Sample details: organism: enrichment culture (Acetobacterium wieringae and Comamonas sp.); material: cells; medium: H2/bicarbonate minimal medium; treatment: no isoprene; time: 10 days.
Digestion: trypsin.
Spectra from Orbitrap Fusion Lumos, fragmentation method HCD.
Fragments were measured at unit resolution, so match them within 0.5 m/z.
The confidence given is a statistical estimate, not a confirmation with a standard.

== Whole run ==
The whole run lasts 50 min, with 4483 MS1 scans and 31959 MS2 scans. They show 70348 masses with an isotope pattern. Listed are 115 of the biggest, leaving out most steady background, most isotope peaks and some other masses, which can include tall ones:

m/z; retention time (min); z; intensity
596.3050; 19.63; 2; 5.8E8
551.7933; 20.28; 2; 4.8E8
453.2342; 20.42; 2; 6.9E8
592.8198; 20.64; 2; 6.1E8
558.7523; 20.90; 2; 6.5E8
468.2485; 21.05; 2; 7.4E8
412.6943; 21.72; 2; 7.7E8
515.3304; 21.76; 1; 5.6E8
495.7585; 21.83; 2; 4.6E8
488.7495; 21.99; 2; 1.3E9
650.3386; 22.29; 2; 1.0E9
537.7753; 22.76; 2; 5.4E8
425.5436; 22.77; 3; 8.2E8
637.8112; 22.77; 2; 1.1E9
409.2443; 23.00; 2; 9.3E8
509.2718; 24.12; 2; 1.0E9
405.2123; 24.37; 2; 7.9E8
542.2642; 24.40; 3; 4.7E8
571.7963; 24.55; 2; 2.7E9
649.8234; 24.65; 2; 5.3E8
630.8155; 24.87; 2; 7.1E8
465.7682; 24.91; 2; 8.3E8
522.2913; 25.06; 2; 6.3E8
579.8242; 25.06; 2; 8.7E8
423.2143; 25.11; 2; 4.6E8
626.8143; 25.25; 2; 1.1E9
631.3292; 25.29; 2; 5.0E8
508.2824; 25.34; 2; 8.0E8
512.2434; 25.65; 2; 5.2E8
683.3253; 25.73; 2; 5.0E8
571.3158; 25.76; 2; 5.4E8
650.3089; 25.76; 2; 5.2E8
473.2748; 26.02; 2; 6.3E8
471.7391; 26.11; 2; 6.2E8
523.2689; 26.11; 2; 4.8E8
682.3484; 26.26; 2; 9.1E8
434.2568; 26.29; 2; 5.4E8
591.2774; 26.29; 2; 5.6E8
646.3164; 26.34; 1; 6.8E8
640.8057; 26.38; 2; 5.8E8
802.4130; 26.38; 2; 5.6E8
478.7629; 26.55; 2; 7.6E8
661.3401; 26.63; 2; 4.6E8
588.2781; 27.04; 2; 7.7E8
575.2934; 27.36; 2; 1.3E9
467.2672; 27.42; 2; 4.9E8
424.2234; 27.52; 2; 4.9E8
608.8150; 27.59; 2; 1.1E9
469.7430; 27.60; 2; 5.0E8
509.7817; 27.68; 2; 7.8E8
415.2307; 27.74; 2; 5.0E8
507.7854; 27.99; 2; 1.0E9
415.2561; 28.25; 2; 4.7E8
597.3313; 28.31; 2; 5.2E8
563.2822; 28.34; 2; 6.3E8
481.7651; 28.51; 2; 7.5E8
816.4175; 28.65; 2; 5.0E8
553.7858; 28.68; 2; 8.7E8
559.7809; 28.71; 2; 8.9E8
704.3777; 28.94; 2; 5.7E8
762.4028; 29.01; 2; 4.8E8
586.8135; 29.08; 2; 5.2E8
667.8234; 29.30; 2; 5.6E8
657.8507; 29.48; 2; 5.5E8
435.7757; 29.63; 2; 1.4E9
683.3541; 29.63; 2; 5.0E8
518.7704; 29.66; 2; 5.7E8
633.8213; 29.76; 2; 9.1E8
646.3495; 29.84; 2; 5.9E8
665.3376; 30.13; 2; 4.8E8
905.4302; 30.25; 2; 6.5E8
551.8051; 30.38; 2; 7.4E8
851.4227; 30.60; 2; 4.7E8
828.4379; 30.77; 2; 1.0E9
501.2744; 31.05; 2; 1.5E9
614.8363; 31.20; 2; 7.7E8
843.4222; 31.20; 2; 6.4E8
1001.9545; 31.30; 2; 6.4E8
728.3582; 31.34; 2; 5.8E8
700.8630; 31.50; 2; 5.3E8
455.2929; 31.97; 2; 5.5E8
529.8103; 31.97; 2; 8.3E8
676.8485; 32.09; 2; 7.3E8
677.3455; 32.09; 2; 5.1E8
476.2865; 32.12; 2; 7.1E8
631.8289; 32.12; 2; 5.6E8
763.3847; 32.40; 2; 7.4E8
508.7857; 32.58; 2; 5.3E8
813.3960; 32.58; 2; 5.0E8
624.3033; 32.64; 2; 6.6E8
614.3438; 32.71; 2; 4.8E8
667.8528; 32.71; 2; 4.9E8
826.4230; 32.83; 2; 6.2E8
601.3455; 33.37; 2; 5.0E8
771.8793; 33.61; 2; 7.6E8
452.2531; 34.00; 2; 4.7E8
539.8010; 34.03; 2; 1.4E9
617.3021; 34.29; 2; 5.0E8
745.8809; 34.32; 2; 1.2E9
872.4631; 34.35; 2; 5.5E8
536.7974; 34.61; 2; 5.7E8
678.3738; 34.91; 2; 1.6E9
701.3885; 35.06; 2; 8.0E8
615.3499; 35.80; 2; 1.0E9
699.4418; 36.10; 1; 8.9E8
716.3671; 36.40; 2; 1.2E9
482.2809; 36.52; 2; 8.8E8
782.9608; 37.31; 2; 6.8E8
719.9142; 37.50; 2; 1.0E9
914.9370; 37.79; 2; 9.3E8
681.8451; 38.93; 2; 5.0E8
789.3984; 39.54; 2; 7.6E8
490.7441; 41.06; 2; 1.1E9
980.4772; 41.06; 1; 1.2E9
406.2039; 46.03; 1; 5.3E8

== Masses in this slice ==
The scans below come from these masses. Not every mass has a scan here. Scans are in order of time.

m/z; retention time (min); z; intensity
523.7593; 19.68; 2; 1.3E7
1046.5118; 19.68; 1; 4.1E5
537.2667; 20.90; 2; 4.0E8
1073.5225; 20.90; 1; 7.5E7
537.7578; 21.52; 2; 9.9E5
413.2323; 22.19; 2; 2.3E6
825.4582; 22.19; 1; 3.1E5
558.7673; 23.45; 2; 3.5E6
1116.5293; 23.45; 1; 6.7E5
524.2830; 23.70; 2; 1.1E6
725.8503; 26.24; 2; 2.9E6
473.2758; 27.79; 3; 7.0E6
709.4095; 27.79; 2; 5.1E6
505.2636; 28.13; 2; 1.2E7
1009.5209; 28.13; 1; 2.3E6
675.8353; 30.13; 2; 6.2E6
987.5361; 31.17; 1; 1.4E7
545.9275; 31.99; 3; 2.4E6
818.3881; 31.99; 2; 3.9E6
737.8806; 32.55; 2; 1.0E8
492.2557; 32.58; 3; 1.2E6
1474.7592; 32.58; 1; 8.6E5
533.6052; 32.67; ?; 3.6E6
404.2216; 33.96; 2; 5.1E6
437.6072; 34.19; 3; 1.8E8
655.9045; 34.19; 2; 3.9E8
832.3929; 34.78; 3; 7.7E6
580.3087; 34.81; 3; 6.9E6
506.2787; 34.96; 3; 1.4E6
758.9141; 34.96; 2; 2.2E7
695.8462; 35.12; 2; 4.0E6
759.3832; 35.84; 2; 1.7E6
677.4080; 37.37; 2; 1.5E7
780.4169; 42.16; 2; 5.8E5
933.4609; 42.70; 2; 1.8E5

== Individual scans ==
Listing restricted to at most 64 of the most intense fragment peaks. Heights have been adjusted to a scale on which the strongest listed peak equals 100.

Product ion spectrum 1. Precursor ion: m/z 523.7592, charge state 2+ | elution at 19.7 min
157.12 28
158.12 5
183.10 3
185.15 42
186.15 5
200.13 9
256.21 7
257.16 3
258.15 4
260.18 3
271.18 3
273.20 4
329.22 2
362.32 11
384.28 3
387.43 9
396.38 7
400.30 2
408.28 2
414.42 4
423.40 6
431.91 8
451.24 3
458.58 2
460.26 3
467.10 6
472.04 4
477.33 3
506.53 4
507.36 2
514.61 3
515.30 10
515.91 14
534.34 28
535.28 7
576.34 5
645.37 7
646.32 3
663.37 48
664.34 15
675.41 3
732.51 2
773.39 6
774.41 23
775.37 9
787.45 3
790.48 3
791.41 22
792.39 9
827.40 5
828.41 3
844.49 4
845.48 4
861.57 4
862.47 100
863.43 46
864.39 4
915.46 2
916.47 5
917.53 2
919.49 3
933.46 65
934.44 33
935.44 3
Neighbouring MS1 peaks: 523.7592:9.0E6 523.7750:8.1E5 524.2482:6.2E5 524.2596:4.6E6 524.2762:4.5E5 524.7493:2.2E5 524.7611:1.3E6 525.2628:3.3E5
Peak assignments: 157.12 a2, 185.15 b2, 256.21 b3, 362.32 y3, 384.28 b4, 387.43 y7-H2O(2+), 460.26 y4-NH3, 477.33 y4, 534.34 y5, 535.28 y5 M+1, 645.37 y6-H2O, 663.37 y6, 664.34 y6 M+1, 773.39 y7-H2O, 774.41 y7-NH3, 775.37 y7-NH3 M+1, 791.41 y7, 792.39 y7 M+1, 844.49 y8-H2O, 845.48 y8-NH3, 862.47 y8, 863.43 y8 M+1, 915.46 y9-H2O, 916.47 y9-NH3, 917.53 y9-NH3 M+1, 933.46 y9, 934.44 y9 M+1
Peptide: IAAQEGDSQK (high)

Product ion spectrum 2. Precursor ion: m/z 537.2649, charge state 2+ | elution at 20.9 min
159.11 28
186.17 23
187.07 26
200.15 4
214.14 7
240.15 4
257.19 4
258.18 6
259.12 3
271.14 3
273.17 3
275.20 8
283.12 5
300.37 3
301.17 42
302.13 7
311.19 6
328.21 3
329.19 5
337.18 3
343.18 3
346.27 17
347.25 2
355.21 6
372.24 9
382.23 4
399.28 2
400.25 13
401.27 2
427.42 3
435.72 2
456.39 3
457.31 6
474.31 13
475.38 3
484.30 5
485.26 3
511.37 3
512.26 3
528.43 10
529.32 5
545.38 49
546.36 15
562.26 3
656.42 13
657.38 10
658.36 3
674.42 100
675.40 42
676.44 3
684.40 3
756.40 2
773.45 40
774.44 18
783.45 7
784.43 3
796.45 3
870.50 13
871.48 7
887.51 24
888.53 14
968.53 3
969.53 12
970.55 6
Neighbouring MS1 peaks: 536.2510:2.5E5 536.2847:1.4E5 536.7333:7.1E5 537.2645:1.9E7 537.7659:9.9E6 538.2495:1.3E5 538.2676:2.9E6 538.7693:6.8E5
Peak assignments: 159.11 a2, 187.07 b2, 257.19 y2-H2O, 258.18 y2-NH3, 275.20 y2, 283.12 b3-H2O, 301.17 b3, 328.21 y3-H2O, 346.27 y3, 372.24 a4, 382.23 b4-H2O, 400.25 b4, 401.27 b4 M+1, 456.39 y4-H2O, 457.31 y4-NH3, 474.31 y4, 475.38 y4 M+1, 512.26 b5-NH3, 528.43 precursor-H2O(2+), 545.38 y5, 546.36 y5 M+1, 656.42 y6-H2O, 674.42 y6, 675.40 y6 M+1, 756.40 y7-NH3, 773.45 y7, 774.44 y7 M+1, 870.50 y8-NH3, 871.48 y8-NH3 M+1, 887.51 y8, 888.53 y8 M+1
Peptide: DANVEAQAQK (high)

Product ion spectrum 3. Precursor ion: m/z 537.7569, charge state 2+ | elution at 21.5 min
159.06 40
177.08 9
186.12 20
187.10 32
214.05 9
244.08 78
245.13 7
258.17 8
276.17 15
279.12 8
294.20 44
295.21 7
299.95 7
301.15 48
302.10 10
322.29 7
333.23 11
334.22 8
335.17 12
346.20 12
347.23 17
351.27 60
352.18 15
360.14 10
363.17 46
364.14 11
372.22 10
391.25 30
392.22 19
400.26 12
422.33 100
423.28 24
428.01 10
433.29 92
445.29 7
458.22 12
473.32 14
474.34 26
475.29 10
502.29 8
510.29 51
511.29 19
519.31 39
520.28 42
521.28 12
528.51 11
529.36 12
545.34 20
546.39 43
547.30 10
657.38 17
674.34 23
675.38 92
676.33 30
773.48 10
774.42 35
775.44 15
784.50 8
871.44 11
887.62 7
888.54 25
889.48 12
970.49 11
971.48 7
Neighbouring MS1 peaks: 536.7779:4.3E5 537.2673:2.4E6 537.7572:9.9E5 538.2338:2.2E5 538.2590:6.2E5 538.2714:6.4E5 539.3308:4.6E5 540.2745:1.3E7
Compared with scan 2, the neutral mass is about 0.98 Da heavier. Recurring here: scan 2's b2, b3 and b4.
Peak assignments: 159.06 a2, 187.10 b2, 258.17 y2-H2O, 276.17 y2, 301.15 b3, 347.23 y3, 372.22 a4, 400.26 b4, 458.22 y4-NH3, 475.29 y4, 546.39 y5, 547.30 y5 M+1, 657.38 y6-H2O, 675.38 y6, 676.33 y6 M+1, 774.42 y7, 775.44 y7 M+1, 871.44 y8-NH3, 888.54 y8, 889.48 y8 M+1
Peptide: DANVEAQAQ(+0.98)K (fairly high)

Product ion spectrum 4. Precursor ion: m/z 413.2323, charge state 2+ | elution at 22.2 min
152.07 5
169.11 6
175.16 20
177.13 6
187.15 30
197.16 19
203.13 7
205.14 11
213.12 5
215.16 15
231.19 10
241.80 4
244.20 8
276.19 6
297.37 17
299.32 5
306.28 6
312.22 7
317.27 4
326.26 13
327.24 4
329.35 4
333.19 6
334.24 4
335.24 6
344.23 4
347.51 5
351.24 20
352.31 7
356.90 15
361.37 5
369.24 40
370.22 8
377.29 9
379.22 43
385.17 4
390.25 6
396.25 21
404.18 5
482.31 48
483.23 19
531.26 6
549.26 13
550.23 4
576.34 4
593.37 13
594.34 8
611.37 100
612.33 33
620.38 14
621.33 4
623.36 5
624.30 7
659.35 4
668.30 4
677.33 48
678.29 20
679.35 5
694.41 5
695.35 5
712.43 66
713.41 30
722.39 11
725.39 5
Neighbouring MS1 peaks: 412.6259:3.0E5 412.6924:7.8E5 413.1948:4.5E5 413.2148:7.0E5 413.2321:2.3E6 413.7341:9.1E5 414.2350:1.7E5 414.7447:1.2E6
Peak assignments: 175.16 y1, 187.15 a2, 197.16 b2-H2O, 215.16 b2, 297.37 y5-H2O(2+), 312.22 y2, 326.26 b3-H2O or b6(2+), 344.23 b3, 351.24 y3-H2O, 352.31 y3-H2O M+1, 356.90 y6(2+), 369.24 y3, 370.22 y3 M+1, 482.31 y4, 483.23 y4 M+1, 593.37 y5-H2O, 611.37 y5, 612.33 y5 M+1, 623.36 a6, 694.41 y6-H2O, 695.35 y6-NH3, 712.43 y6, 713.41 y6 M+1
Peptide: LTEIGHR (high)

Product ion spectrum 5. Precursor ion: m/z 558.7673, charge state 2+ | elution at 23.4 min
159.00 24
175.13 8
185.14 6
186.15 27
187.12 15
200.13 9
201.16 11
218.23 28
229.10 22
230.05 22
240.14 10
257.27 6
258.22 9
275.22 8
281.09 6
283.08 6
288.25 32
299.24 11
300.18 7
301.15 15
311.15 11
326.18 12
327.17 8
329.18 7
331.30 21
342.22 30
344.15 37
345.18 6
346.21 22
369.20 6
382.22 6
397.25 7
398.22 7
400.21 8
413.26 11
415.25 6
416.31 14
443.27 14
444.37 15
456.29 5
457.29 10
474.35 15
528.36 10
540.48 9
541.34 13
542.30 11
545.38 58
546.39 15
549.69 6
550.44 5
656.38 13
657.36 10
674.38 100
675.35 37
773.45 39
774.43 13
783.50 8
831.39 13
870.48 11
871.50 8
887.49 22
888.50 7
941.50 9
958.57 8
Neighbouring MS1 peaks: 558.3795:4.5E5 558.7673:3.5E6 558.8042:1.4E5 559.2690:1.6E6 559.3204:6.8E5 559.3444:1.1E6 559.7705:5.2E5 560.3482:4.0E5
Compared with scan 2, this peptide measures about 43.00 Da heavier. The peaks in common include that scan's y2, y3, y4, y5, y6, y7 and y8. Shifted by that mass: scan 2's b2 to 230.05, b3 to 344.15, b4 to 443.27.
Peak assignments: 159.00 b1, 230.05 b2, 257.27 y2-H2O, 258.22 y2-NH3, 275.22 y2, 326.18 b3-H2O, 329.18 y3-NH3, 344.15 b3, 346.21 y3, 415.25 a4, 443.27 b4, 444.37 y8(2+), 456.29 y4-H2O, 457.29 y4-NH3, 474.35 y4, 545.38 y5, 546.39 y5 M+1, 549.69 precursor-H2O(2+), 656.38 y6-H2O, 674.38 y6, 675.35 y6 M+1, 773.45 y7, 774.43 y7 M+1, 870.48 y8-NH3, 871.50 y8-NH3 M+1, 887.49 y8, 888.50 y8 M+1, 941.50 y9-NH3, 958.57 y9
Peptide: (+43.01)-DANVEAQAQK (fairly high)

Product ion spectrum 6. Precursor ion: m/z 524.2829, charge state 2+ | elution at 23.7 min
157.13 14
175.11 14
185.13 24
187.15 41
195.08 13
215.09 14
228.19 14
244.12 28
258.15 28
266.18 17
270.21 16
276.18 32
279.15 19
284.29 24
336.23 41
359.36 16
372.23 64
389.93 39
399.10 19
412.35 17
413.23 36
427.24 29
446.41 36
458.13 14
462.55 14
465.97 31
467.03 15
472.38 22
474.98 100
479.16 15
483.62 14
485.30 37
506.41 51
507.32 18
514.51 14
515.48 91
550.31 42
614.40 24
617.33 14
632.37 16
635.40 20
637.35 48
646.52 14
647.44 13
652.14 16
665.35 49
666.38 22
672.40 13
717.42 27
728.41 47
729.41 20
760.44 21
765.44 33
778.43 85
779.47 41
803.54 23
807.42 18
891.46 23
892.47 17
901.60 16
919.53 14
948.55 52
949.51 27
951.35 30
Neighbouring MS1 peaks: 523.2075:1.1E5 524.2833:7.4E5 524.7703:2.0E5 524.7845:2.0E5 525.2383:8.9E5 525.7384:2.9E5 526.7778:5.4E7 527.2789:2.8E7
Peak assignments: 157.13 b2, 258.15 y2-H2O, 270.21 b3, 276.18 y2, 389.93 y6(2+), 413.23 y3, 446.41 y7(2+), 474.98 y8(2+), 515.48 precursor-H2O(2+), 550.31 y4, 617.33 b6-H2O, 635.40 b6, 665.35 y5, 666.38 y5 M+1, 760.44 y6-H2O, 778.43 y6, 779.47 y6 M+1, 891.46 y7, 892.47 y7 M+1, 901.60 b8, 948.55 y8, 949.51 y8 M+1
Peptide: VGILDHHEK (high)

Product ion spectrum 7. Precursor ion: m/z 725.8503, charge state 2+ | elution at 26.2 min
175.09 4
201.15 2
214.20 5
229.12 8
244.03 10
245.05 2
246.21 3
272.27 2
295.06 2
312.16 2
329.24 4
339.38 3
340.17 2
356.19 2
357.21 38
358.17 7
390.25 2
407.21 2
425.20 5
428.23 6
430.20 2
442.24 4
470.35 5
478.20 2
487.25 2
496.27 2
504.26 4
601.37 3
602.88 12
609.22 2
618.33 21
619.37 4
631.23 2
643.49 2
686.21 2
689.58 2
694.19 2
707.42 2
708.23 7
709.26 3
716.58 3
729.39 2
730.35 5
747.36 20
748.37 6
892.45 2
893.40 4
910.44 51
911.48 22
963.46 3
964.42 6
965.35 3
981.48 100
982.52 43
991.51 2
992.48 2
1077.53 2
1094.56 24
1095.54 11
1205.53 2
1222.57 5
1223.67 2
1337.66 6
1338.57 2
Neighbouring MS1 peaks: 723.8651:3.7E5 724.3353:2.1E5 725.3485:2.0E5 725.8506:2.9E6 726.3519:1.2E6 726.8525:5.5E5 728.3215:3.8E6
Peak assignments: 175.09 y1, 201.15 a2, 229.12 b2, 272.27 y2-NH3, 329.24 a3, 357.21 b3, 358.17 b3 M+1, 390.25 y3, 442.24 a4, 470.35 b4, 487.25 y4-NH3, 504.26 y4, 601.37 y5-NH3, 602.88 y10-H2O(2+), 618.33 y5, 619.37 y5 M+1, 729.39 y6-H2O, 730.35 y6-NH3, 747.36 y6, 748.37 y6 M+1, 892.45 y7-H2O, 893.40 y7-NH3, 910.44 y7, 911.48 y7 M+1, 963.46 y8-H2O, 964.42 y8-NH3, 965.35 y8-NH3 M+1, 981.48 y8, 982.52 y8 M+1, 1077.53 y9-NH3, 1094.56 y9, 1095.54 y9 M+1, 1205.53 y10-NH3, 1222.57 y10, 1223.67 y10 M+1, 1337.66 y11, 1338.57 y11 M+1
Peptide: IDQIAYENNTNR (high)

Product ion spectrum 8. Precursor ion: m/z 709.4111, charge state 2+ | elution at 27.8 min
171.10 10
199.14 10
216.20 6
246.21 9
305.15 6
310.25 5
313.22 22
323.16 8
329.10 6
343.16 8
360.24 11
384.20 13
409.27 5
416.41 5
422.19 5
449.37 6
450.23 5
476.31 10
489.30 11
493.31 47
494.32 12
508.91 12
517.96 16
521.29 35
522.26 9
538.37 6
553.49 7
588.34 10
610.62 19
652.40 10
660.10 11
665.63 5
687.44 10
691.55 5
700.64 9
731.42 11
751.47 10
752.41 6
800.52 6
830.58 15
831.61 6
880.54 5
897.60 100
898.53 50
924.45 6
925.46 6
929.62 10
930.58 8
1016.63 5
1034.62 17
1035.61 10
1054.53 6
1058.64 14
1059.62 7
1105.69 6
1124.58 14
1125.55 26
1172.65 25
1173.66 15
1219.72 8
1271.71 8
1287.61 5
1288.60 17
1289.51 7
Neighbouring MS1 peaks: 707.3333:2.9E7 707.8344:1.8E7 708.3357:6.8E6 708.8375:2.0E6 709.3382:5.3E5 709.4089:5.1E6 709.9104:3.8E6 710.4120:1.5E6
Peak assignments: 171.10 a2, 199.14 b2, 246.21 y2, 313.22 b3, 343.16 y3-NH3, 360.24 y3, 384.20 b4, 449.37 y8(2+), 489.30 y4, 493.31 a5, 508.91 y9-H2O(2+), 517.96 y9(2+), 521.29 b5, 522.26 b5 M+1, 553.49 y10(2+), 588.34 y5, 610.62 y11(2+), 660.10 y12(2+), 687.44 y6, 700.64 precursor-H2O(2+), 731.42 b7, 800.52 y7, 830.58 b8, 831.61 b8 M+1, 880.54 y8-NH3, 897.60 y8, 898.53 y8 M+1, 929.62 b9, 1016.63 y9-H2O, 1034.62 y9, 1035.61 y9 M+1, 1058.64 b10, 1059.62 b10 M+1, 1105.69 y10, 1172.65 b11, 1173.66 b11 M+1, 1219.72 y11, 1271.71 b12
Peptide: VVNAHPIVVENVK (high)

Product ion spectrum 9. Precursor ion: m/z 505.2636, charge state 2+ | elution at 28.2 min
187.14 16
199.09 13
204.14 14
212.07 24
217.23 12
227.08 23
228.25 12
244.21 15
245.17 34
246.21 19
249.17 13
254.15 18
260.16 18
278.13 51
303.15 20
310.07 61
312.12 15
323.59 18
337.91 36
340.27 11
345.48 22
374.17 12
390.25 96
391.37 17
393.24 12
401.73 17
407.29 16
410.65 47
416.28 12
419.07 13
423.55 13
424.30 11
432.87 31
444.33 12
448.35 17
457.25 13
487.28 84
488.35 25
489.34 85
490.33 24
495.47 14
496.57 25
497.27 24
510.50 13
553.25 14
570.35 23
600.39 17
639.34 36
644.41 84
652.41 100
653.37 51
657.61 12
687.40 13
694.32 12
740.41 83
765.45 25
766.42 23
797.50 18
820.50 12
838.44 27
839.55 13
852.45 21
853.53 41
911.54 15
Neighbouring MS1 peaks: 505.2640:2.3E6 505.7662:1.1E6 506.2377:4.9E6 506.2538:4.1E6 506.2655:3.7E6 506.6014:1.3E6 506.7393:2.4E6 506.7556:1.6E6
Peak assignments: 227.08 b2-H2O, 245.17 b2 or y5(2+), 246.21 y2, 303.15 y3, 340.27 b3-H2O, 390.25 y4, 391.37 y4 M+1, 489.34 y5, 490.33 y5 M+1, 496.57 precursor-H2O(2+), 652.41 y6, 653.37 y6 M+1, 765.45 y7
Peptide: EDIYVSGVK (fairly high)

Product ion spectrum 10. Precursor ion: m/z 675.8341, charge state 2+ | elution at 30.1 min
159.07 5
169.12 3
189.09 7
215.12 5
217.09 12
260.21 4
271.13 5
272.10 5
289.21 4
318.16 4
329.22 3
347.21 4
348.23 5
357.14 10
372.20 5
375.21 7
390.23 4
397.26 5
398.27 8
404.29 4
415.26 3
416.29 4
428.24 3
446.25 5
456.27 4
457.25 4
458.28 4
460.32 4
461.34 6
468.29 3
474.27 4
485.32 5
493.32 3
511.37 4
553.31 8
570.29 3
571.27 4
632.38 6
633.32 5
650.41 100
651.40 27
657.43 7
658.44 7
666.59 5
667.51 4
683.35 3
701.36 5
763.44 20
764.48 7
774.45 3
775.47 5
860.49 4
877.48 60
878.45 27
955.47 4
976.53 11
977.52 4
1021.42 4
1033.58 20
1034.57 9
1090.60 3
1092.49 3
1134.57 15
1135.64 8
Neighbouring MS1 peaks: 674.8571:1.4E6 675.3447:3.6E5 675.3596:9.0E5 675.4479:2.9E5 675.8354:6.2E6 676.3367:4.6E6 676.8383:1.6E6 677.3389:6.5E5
Peak assignments: 189.09 a2, 215.12 y2-NH3, 217.09 b2, 271.13 y3-H2O, 272.10 y3-NH3, 289.21 y3, 318.16 b3, 347.21 a4, 357.14 b4-H2O, 372.20 y4-H2O, 375.21 b4, 390.23 y4, 446.25 a5, 456.27 b5-H2O, 474.27 b5, 553.31 y5, 570.29 b6-H2O, 571.27 b6-NH3, 650.41 y6, 651.40 y6 M+1, 683.35 b7-H2O, 701.36 b7, 763.44 y7, 764.48 y7 M+1, 860.49 y8-NH3, 877.48 y8, 878.45 y8 M+1, 976.53 y9, 977.52 y9 M+1, 1033.58 y10, 1034.57 y10 M+1, 1134.57 y11, 1135.64 y11 M+1
Peptide: SETGVNLPYTGGR (high)

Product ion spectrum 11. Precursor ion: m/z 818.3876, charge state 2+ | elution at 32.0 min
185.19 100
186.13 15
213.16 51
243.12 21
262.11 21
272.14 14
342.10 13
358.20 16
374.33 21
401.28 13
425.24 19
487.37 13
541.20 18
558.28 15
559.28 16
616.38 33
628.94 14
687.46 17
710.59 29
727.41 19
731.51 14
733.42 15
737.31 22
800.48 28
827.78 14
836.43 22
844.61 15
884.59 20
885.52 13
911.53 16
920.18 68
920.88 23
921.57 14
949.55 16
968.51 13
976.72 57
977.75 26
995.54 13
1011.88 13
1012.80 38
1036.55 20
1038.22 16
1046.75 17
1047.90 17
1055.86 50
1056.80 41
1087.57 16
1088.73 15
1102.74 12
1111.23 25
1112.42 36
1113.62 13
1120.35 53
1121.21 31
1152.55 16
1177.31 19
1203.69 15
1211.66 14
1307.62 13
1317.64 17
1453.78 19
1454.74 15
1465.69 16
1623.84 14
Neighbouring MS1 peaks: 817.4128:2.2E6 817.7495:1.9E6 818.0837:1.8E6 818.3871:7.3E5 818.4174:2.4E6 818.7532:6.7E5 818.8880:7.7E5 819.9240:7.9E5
Peak assignments: 262.11 y2, 425.24 y3, 628.94 y10(2+), 687.46 y5, 710.59 y11(2+), 737.31 b6, 800.48 y6, 836.43 b7, 949.55 b8, 1036.55 y8, 1112.42 b9, 1211.66 b10
Peptide: TDYGYHVIYVYDK (fairly high)

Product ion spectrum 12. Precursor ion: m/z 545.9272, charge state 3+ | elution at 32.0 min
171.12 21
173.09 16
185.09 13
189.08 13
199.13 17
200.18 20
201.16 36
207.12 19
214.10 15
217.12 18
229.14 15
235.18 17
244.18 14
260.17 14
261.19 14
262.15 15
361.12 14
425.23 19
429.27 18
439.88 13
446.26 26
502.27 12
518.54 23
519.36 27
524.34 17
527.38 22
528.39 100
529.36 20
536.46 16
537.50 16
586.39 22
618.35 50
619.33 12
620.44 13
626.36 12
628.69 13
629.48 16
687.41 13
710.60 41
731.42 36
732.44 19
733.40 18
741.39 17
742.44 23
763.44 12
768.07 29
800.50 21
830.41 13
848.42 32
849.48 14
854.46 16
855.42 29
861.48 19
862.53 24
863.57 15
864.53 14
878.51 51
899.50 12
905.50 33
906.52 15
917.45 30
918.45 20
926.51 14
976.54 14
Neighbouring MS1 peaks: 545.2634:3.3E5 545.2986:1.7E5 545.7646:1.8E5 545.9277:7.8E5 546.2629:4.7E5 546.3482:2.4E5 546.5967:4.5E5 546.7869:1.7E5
Same neutral mass as scan 11, at another charge and at about the same time. Shared peaks include scan 11's y2, y3, y5, y6 and y11(2+).
Peak assignments: 189.08 a2, 199.13 b2-H2O, 217.12 b2, 262.15 y2, 425.23 y3, 524.34 y4, 687.41 y5, 710.60 y11(2+), 768.07 y12(2+), 800.50 y6, 899.50 y7
Peptide: TDYGYHVIYVYDK (high)

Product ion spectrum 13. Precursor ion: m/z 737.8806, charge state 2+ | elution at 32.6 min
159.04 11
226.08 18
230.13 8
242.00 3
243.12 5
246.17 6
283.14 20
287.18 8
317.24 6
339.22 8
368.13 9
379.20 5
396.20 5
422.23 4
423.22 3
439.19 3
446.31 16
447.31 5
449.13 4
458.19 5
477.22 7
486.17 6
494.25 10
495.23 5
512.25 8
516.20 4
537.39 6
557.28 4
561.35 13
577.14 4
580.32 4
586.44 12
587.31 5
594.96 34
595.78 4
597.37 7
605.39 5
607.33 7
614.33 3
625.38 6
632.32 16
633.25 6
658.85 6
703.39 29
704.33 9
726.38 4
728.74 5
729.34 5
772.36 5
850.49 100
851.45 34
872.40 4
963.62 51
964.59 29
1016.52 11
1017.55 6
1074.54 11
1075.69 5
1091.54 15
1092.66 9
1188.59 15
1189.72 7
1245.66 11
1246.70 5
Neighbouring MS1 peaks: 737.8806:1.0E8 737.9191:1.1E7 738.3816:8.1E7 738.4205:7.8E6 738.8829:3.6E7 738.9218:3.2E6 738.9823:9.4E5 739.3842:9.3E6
Peak assignments: 159.04 b2, 230.13 b3, 246.17 y2, 287.18 b4, 317.24 y3, 446.31 y4, 447.31 y4 M+1, 494.25 b6-H2O, 512.25 b6, 561.35 y5, 594.96 y11(2+), 597.37 a7, 607.33 b7-H2O, 625.38 b7, 632.32 y6, 633.25 y6 M+1, 658.85 y13(2+), 703.39 y7, 704.33 y7 M+1, 772.36 b8, 850.49 y8, 851.45 y8 M+1, 963.62 y9, 964.59 y9 M+1, 1074.54 y10-NH3, 1075.69 y10-NH3 M+1, 1091.54 y10, 1092.66 y10 M+1, 1188.59 y11, 1189.72 y11 M+1, 1245.66 y12, 1246.70 y12 M+1
Peptide: TGAGPQIFAADEAVK (high)

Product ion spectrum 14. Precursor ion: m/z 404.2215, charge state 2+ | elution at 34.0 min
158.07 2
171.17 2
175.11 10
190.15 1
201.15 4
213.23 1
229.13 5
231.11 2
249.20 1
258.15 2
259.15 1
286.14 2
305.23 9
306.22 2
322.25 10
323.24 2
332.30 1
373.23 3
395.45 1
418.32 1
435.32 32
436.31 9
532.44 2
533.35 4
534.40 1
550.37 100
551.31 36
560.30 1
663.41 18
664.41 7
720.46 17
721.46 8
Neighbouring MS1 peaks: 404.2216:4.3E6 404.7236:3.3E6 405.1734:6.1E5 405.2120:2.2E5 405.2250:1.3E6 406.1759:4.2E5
Peak assignments: 175.11 y1, 258.15 b3, 305.23 y2-NH3, 322.25 y2, 373.23 b4, 435.32 y3, 436.31 y3 M+1, 533.35 y4-NH3, 534.40 y4-NH3 M+1, 550.37 y4, 551.31 y4 M+1, 663.41 y5, 664.41 y5 M+1, 720.46 y6, 721.46 y6 M+1
Peptide: SGIDIFR (high)

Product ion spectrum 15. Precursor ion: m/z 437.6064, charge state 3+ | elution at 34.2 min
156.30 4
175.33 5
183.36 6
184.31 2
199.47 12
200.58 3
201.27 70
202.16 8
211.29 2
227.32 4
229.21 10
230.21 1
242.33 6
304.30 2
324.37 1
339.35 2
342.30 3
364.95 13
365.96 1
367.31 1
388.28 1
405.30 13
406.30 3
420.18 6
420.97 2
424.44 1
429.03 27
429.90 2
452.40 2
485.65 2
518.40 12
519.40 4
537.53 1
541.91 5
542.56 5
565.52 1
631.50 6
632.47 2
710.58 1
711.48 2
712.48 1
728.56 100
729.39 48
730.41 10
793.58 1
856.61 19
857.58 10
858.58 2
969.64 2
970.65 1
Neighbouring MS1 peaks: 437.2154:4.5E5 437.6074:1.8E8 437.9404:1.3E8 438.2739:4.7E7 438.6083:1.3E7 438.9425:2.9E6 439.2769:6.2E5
Peak assignments: 175.33 y1, 201.27 a2, 211.29 b2-H2O, 229.21 b2, 342.30 b3, 364.95 y6(2+), 405.30 y3, 406.30 y3 M+1, 429.03 y7(2+), 485.65 y8(2+), 518.40 y4, 519.40 y4 M+1, 541.91 y9(2+), 631.50 y5, 632.47 y5 M+1, 711.48 y6-NH3, 712.48 y6-NH3 M+1, 728.56 y6, 729.39 y6 M+1, 793.58 b7, 856.61 y7, 857.58 y7 M+1
Peptide: DIIIKPIITER (high)

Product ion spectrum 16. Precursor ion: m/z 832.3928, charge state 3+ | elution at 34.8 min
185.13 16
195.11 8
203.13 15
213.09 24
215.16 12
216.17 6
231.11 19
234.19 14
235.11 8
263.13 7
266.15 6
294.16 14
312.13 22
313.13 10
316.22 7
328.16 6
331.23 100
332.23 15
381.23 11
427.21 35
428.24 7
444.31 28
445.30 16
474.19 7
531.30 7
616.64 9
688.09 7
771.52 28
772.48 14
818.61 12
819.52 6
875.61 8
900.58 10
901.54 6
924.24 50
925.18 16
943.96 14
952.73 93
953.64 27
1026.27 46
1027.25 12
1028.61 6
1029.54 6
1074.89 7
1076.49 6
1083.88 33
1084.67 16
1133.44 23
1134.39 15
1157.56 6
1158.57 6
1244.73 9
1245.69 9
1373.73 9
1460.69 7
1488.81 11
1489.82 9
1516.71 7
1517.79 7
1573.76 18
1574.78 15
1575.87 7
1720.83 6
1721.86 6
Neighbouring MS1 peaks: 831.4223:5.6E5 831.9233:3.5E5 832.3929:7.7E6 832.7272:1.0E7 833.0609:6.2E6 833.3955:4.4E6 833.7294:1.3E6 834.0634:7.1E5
Peak assignments: 203.13 a2, 213.09 b2-H2O, 231.11 b2, 234.19 y2, 312.13 b3-H2O, 331.23 y3, 427.21 b4-H2O, 428.24 b4-H2O M+1, 444.31 y4, 616.64 y16(3+), 771.52 y7, 772.48 y7 M+1, 818.61 y14(2+), 875.61 y15(2+), 900.58 y8, 901.54 y8 M+1, 924.24 y16(2+), 952.73 y17(2+), 1026.27 y18(2+), 1028.61 y9, 1083.88 y19(2+), 1133.44 y20(2+), 1157.56 y10, 1244.73 y11, 1245.69 y11 M+1, 1373.73 y12, 1488.81 y13, 1489.82 y13 M+1
Peptide: ETVDFGPNFDESEKEPMVLPSK (high)

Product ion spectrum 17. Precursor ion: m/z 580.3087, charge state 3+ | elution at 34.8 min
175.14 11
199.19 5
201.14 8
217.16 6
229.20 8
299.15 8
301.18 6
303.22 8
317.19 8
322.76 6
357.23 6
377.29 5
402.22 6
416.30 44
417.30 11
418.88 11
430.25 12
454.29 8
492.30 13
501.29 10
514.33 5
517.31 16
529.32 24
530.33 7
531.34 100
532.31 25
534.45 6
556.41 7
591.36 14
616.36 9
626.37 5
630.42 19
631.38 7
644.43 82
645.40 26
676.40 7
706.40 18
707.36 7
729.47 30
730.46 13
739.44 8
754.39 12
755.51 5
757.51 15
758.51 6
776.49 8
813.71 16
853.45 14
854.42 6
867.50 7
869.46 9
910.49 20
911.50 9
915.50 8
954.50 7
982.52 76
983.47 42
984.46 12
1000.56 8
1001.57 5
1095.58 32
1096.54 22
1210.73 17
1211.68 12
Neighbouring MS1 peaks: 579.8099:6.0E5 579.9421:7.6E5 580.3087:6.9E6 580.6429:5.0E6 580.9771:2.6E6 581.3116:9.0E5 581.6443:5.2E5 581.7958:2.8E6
Peak assignments: 175.14 y1, 201.14 a2, 229.20 b2, 303.22 y2, 322.76 y5(2+), 416.30 y3, 417.30 y3 M+1, 514.33 y4-NH3, 529.32 b4, 530.33 b4 M+1, 531.34 y4, 532.31 y4 M+1, 644.43 y5, 645.40 y5 M+1, 739.44 b6, 757.51 y6, 758.51 y6 M+1, 813.71 y14(2+), 853.45 b8, 854.42 b8 M+1, 982.52 b9, 983.47 b9 M+1, 1000.56 y9, 1001.57 y9 M+1, 1095.58 b10, 1096.54 b10 M+1, 1210.73 y11, 1211.68 y11 M+1
Peptide: IDYHPIGGEIIDLQR (high)

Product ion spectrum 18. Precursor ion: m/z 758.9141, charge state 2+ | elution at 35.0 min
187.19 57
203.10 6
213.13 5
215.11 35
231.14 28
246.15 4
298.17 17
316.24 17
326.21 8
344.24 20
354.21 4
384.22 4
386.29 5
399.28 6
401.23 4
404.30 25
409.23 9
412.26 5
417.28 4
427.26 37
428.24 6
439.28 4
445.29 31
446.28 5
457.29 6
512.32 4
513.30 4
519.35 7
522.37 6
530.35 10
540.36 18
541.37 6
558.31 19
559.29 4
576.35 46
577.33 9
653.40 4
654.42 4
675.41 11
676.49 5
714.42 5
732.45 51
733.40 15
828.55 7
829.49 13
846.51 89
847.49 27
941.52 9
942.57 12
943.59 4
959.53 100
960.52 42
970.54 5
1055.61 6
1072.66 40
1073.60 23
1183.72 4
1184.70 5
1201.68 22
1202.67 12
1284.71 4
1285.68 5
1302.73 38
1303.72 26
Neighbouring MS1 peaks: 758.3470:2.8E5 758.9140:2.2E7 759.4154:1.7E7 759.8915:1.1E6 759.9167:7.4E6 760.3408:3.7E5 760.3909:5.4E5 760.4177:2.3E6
Peak assignments: 187.19 a2, 215.11 b2, 246.15 y2, 298.17 b3-H2O, 316.24 b3, 386.29 y4-H2O, 404.30 y4, 417.28 a4, 427.26 b4-H2O, 445.29 b4, 446.28 b4 M+1, 519.35 y5, 530.35 a5, 540.36 b5-H2O, 558.31 b5, 576.35 y6, 577.33 y6 M+1, 653.40 b6-H2O, 675.41 y7, 676.49 y7 M+1, 714.42 y8-H2O, 732.45 y8, 733.40 y8 M+1, 828.55 y9-H2O, 829.49 y9-NH3, 846.51 y9, 847.49 y9 M+1, 941.52 b9 or y10-H2O, 942.57 y10-NH3, 943.59 y10-NH3 M+1, 959.53 y10, 960.52 y10 M+1, 970.54 a10, 1055.61 y11-NH3, 1072.66 y11, 1073.60 y11 M+1, 1183.72 y12-H2O, 1184.70 y12-NH3, 1201.68 y12, 1202.67 y12 M+1, 1284.71 y13-H2O, 1285.68 y13-NH3, 1302.73 y13, 1303.72 y13 M+1
Peptide: TLTEIINGVGDGTVK (high)

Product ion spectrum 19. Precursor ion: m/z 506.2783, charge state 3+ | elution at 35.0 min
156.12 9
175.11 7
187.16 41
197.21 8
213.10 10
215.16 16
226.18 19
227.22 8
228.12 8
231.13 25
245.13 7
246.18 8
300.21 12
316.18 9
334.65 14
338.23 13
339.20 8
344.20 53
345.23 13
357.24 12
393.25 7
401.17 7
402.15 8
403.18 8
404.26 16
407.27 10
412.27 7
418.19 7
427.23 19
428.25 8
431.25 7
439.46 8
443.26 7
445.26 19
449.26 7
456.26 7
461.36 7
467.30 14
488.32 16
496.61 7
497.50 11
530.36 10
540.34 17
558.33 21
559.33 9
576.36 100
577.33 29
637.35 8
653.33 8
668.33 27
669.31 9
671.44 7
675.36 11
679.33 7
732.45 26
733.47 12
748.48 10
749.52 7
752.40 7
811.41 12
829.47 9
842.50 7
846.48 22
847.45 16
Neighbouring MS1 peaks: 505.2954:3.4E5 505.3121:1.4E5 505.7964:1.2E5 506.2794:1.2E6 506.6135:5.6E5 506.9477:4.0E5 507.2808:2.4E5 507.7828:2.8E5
The same neutral mass as scan 18, at another charge and at about the same time. Recurring here: scan 18's b4, b5, y2, y4, y6, y7, y8 and y9.
Peak assignments: 187.16 a2, 215.16 b2, 246.18 y2, 316.18 b3, 338.23 y7(2+), 393.25 b7(2+), 404.26 y4, 427.23 b4-H2O, 428.25 b4-H2O M+1, 445.26 b4, 530.36 a5, 540.34 b5-H2O, 558.33 b5, 576.36 y6, 577.33 y6 M+1, 671.44 b6, 675.36 y7, 732.45 y8, 733.47 y8 M+1, 829.47 y9-NH3, 842.50 b8, 846.48 y9, 847.45 y9 M+1
Peptide: TLTEIINGVGDGTVK (high)

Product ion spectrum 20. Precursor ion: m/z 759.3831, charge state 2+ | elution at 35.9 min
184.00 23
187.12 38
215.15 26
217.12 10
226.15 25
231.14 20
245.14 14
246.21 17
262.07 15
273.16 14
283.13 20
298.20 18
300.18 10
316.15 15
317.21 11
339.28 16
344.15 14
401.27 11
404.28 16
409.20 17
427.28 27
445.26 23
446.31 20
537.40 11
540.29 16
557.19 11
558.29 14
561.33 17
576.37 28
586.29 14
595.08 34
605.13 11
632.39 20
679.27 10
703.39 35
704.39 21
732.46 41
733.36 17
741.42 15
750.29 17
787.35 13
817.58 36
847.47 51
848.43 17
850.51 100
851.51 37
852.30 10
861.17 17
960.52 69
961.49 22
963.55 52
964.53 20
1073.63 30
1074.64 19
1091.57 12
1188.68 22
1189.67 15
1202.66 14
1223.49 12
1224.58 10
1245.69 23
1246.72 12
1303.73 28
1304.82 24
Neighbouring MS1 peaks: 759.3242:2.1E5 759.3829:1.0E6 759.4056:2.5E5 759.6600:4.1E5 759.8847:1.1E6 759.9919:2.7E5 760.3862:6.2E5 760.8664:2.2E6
Against scan 13, this peptide measures about 43.01 Da heavier. Shared peaks include that scan's y6, y7, y8, y9, y10, y11, y11(2+) and y12. Moved by the same mass: scan 13's b3 to 273.16.
Peak assignments: 245.14 a3, 246.21 y2, 273.16 b3, 409.20 b5-H2O, 427.28 b5, 446.31 y4, 537.40 b6-H2O or y10-H2O(2+), 561.33 y5, 595.08 y11(2+), 632.39 y6, 703.39 y7, 704.39 y7 M+1, 750.29 precursor-H2O(2+), 850.51 y8, 851.51 y8 M+1, 963.55 y9, 964.53 y9 M+1, 1091.57 y10, 1188.68 y11, 1189.67 y11 M+1, 1245.69 y12, 1246.72 y12 M+1
Peptide: (+43.01)-TGAGPQIFAADEAVK (fairly high)

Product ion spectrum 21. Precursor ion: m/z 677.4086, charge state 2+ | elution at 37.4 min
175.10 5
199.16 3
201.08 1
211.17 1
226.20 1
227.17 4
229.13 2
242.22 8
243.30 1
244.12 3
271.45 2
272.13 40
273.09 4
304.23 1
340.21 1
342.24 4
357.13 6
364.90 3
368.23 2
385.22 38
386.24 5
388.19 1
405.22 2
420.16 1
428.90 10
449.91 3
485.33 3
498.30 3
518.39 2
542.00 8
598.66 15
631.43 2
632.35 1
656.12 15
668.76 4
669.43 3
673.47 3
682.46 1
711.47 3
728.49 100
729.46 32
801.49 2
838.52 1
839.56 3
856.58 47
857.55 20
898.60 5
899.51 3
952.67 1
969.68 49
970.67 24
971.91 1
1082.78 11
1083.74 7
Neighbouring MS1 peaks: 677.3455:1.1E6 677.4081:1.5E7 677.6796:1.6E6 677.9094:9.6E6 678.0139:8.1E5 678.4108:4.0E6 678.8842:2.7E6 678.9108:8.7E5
Relative to scan 15, this peptide measures about 43.01 Da heavier. The peaks in common include scan 15's y4, y5, y6, y6(2+), y7, y7(2+), y8(2+) and y9(2+). Moved by the same mass: scan 15's b2 to 272.13, b3 to 385.22.
Peak assignments: 175.10 y1, 244.12 a2, 272.13 b2, 304.23 y2, 357.13 a3, 364.90 y6(2+), 385.22 b3, 386.24 b3 M+1, 405.22 y3, 428.90 y7(2+), 485.33 y8(2+), 498.30 b4, 518.39 y4, 542.00 y9(2+), 598.66 y10(2+), 631.43 y5, 632.35 y5 M+1, 711.47 y6-NH3, 728.49 y6, 729.46 y6 M+1, 838.52 y7-H2O, 839.56 y7-NH3, 856.58 y7, 857.55 y7 M+1, 969.68 y8, 970.67 y8 M+1, 1082.78 y9, 1083.74 y9 M+1
Peptide: (+43.01)-DIIIKPIITER (fairly high)

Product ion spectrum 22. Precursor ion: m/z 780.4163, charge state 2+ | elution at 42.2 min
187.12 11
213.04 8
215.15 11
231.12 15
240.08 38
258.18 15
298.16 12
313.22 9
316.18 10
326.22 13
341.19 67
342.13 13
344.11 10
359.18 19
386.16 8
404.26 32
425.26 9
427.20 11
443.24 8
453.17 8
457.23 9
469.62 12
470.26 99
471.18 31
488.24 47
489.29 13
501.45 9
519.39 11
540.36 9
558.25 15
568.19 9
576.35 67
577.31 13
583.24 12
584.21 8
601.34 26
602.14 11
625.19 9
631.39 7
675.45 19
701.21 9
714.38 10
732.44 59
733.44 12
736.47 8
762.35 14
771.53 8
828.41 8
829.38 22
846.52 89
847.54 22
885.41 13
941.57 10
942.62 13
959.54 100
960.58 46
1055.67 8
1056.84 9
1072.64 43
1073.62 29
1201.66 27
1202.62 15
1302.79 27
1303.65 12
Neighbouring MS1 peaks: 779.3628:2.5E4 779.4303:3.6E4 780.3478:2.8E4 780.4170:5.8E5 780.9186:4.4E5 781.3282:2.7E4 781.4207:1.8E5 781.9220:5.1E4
Against scan 18, this peptide measures about 43.00 Da heavier. The peaks in common include scan 18's y6, y7, y8, y9, y10, y11, y12 and y13. Moved by the same mass: that scan's b2 to 258.18, b3 to 359.18, b4 to 488.24, b5 to 601.34.
Peak assignments: 240.08 b2-H2O, 258.18 b2, 341.19 b3-H2O, 359.18 b3, 386.16 y4-H2O, 404.26 y4, 470.26 b4-H2O, 471.18 b4-H2O M+1, 488.24 b4, 489.29 b4 M+1, 519.39 y5, 576.35 y6, 577.31 y6 M+1, 601.34 b5, 675.45 y7, 714.38 b6 or y8-H2O, 732.44 y8, 733.44 y8 M+1, 771.53 precursor-H2O(2+), 846.52 y9, 847.54 y9 M+1, 885.41 b8, 941.57 y10-H2O, 959.54 y10, 960.58 y10 M+1, 1072.64 y11, 1073.62 y11 M+1, 1201.66 y12, 1202.62 y12 M+1, 1302.79 y13, 1303.65 y13 M+1
Peptide: (+43.01)-TLTEIINGVGDGTVK (fairly high)

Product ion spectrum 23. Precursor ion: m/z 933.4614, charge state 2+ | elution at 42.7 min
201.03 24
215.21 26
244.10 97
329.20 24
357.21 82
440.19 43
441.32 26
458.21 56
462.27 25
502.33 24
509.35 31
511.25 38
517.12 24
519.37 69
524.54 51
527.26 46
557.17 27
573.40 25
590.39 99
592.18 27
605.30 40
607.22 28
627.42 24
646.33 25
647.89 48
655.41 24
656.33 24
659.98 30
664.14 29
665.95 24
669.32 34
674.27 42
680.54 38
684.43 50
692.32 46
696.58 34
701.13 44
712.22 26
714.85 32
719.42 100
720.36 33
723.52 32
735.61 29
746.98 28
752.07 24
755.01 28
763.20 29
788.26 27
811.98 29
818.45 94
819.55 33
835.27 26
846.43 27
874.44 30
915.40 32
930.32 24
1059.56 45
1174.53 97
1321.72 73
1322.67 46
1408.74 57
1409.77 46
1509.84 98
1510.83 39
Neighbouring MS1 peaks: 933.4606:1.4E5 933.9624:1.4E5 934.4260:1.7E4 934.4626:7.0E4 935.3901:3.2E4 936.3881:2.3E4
Peak assignments: 244.10 b2, 329.20 a3, 357.21 b3, 440.19 b4-H2O, 458.21 b4, 462.27 y4, 502.33 y5-NH3, 519.37 y5, 527.26 b5-H2O, 573.40 y6-NH3, 590.39 y6, 674.27 b6-H2O, 692.32 b6, 719.42 y7, 720.36 y7 M+1, 811.98 y15(2+), 818.45 y8, 819.55 y8 M+1, 1059.56 y10, 1174.53 y11, 1321.72 y12, 1322.67 y12 M+1, 1408.74 y13, 1409.77 y13 M+1, 1509.84 y14, 1510.83 y14 M+1
Peptide: (+43.01)-AEITSFDQLVEAGSEVK (fairly high)

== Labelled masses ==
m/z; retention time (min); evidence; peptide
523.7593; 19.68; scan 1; IAAQEGDSQK
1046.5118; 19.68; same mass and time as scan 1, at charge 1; IAAQEGDSQK
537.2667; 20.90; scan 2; DANVEAQAQK
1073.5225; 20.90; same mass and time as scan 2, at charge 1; DANVEAQAQK
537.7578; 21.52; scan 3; DANVEAQAQ(+0.98)K
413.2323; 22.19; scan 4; LTEIGHR
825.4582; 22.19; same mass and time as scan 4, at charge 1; LTEIGHR
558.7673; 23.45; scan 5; (+43.01)-DANVEAQAQK
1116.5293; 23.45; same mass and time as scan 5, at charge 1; (+43.01)-DANVEAQAQK
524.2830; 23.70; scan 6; VGILDHHEK
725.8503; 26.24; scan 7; IDQIAYENNTNR
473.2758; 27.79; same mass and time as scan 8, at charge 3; VVNAHPIVVENVK
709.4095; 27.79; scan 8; VVNAHPIVVENVK
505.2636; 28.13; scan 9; EDIYVSGVK
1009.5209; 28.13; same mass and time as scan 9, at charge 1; EDIYVSGVK
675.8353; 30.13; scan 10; SETGVNLPYTGGR
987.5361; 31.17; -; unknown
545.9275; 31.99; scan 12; TDYGYHVIYVYDK
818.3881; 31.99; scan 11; TDYGYHVIYVYDK
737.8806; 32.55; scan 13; TGAGPQIFAADEAVK
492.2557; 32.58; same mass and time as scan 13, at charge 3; TGAGPQIFAADEAVK
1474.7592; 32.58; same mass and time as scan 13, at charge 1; TGAGPQIFAADEAVK
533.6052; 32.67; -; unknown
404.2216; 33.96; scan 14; SGIDIFR
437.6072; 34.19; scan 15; DIIIKPIITER
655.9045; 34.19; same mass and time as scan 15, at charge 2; DIIIKPIITER
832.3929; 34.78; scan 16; ETVDFGPNFDESEKEPMVLPSK
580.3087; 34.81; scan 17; IDYHPIGGEIIDLQR
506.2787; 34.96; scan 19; TLTEIINGVGDGTVK
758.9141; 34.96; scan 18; TLTEIINGVGDGTVK
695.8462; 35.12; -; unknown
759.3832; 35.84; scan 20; (+43.01)-TGAGPQIFAADEAVK
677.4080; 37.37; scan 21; (+43.01)-DIIIKPIITER
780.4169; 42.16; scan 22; (+43.01)-TLTEIINGVGDGTVK
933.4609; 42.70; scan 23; (+43.01)-AEITSFDQLVEAGSEVK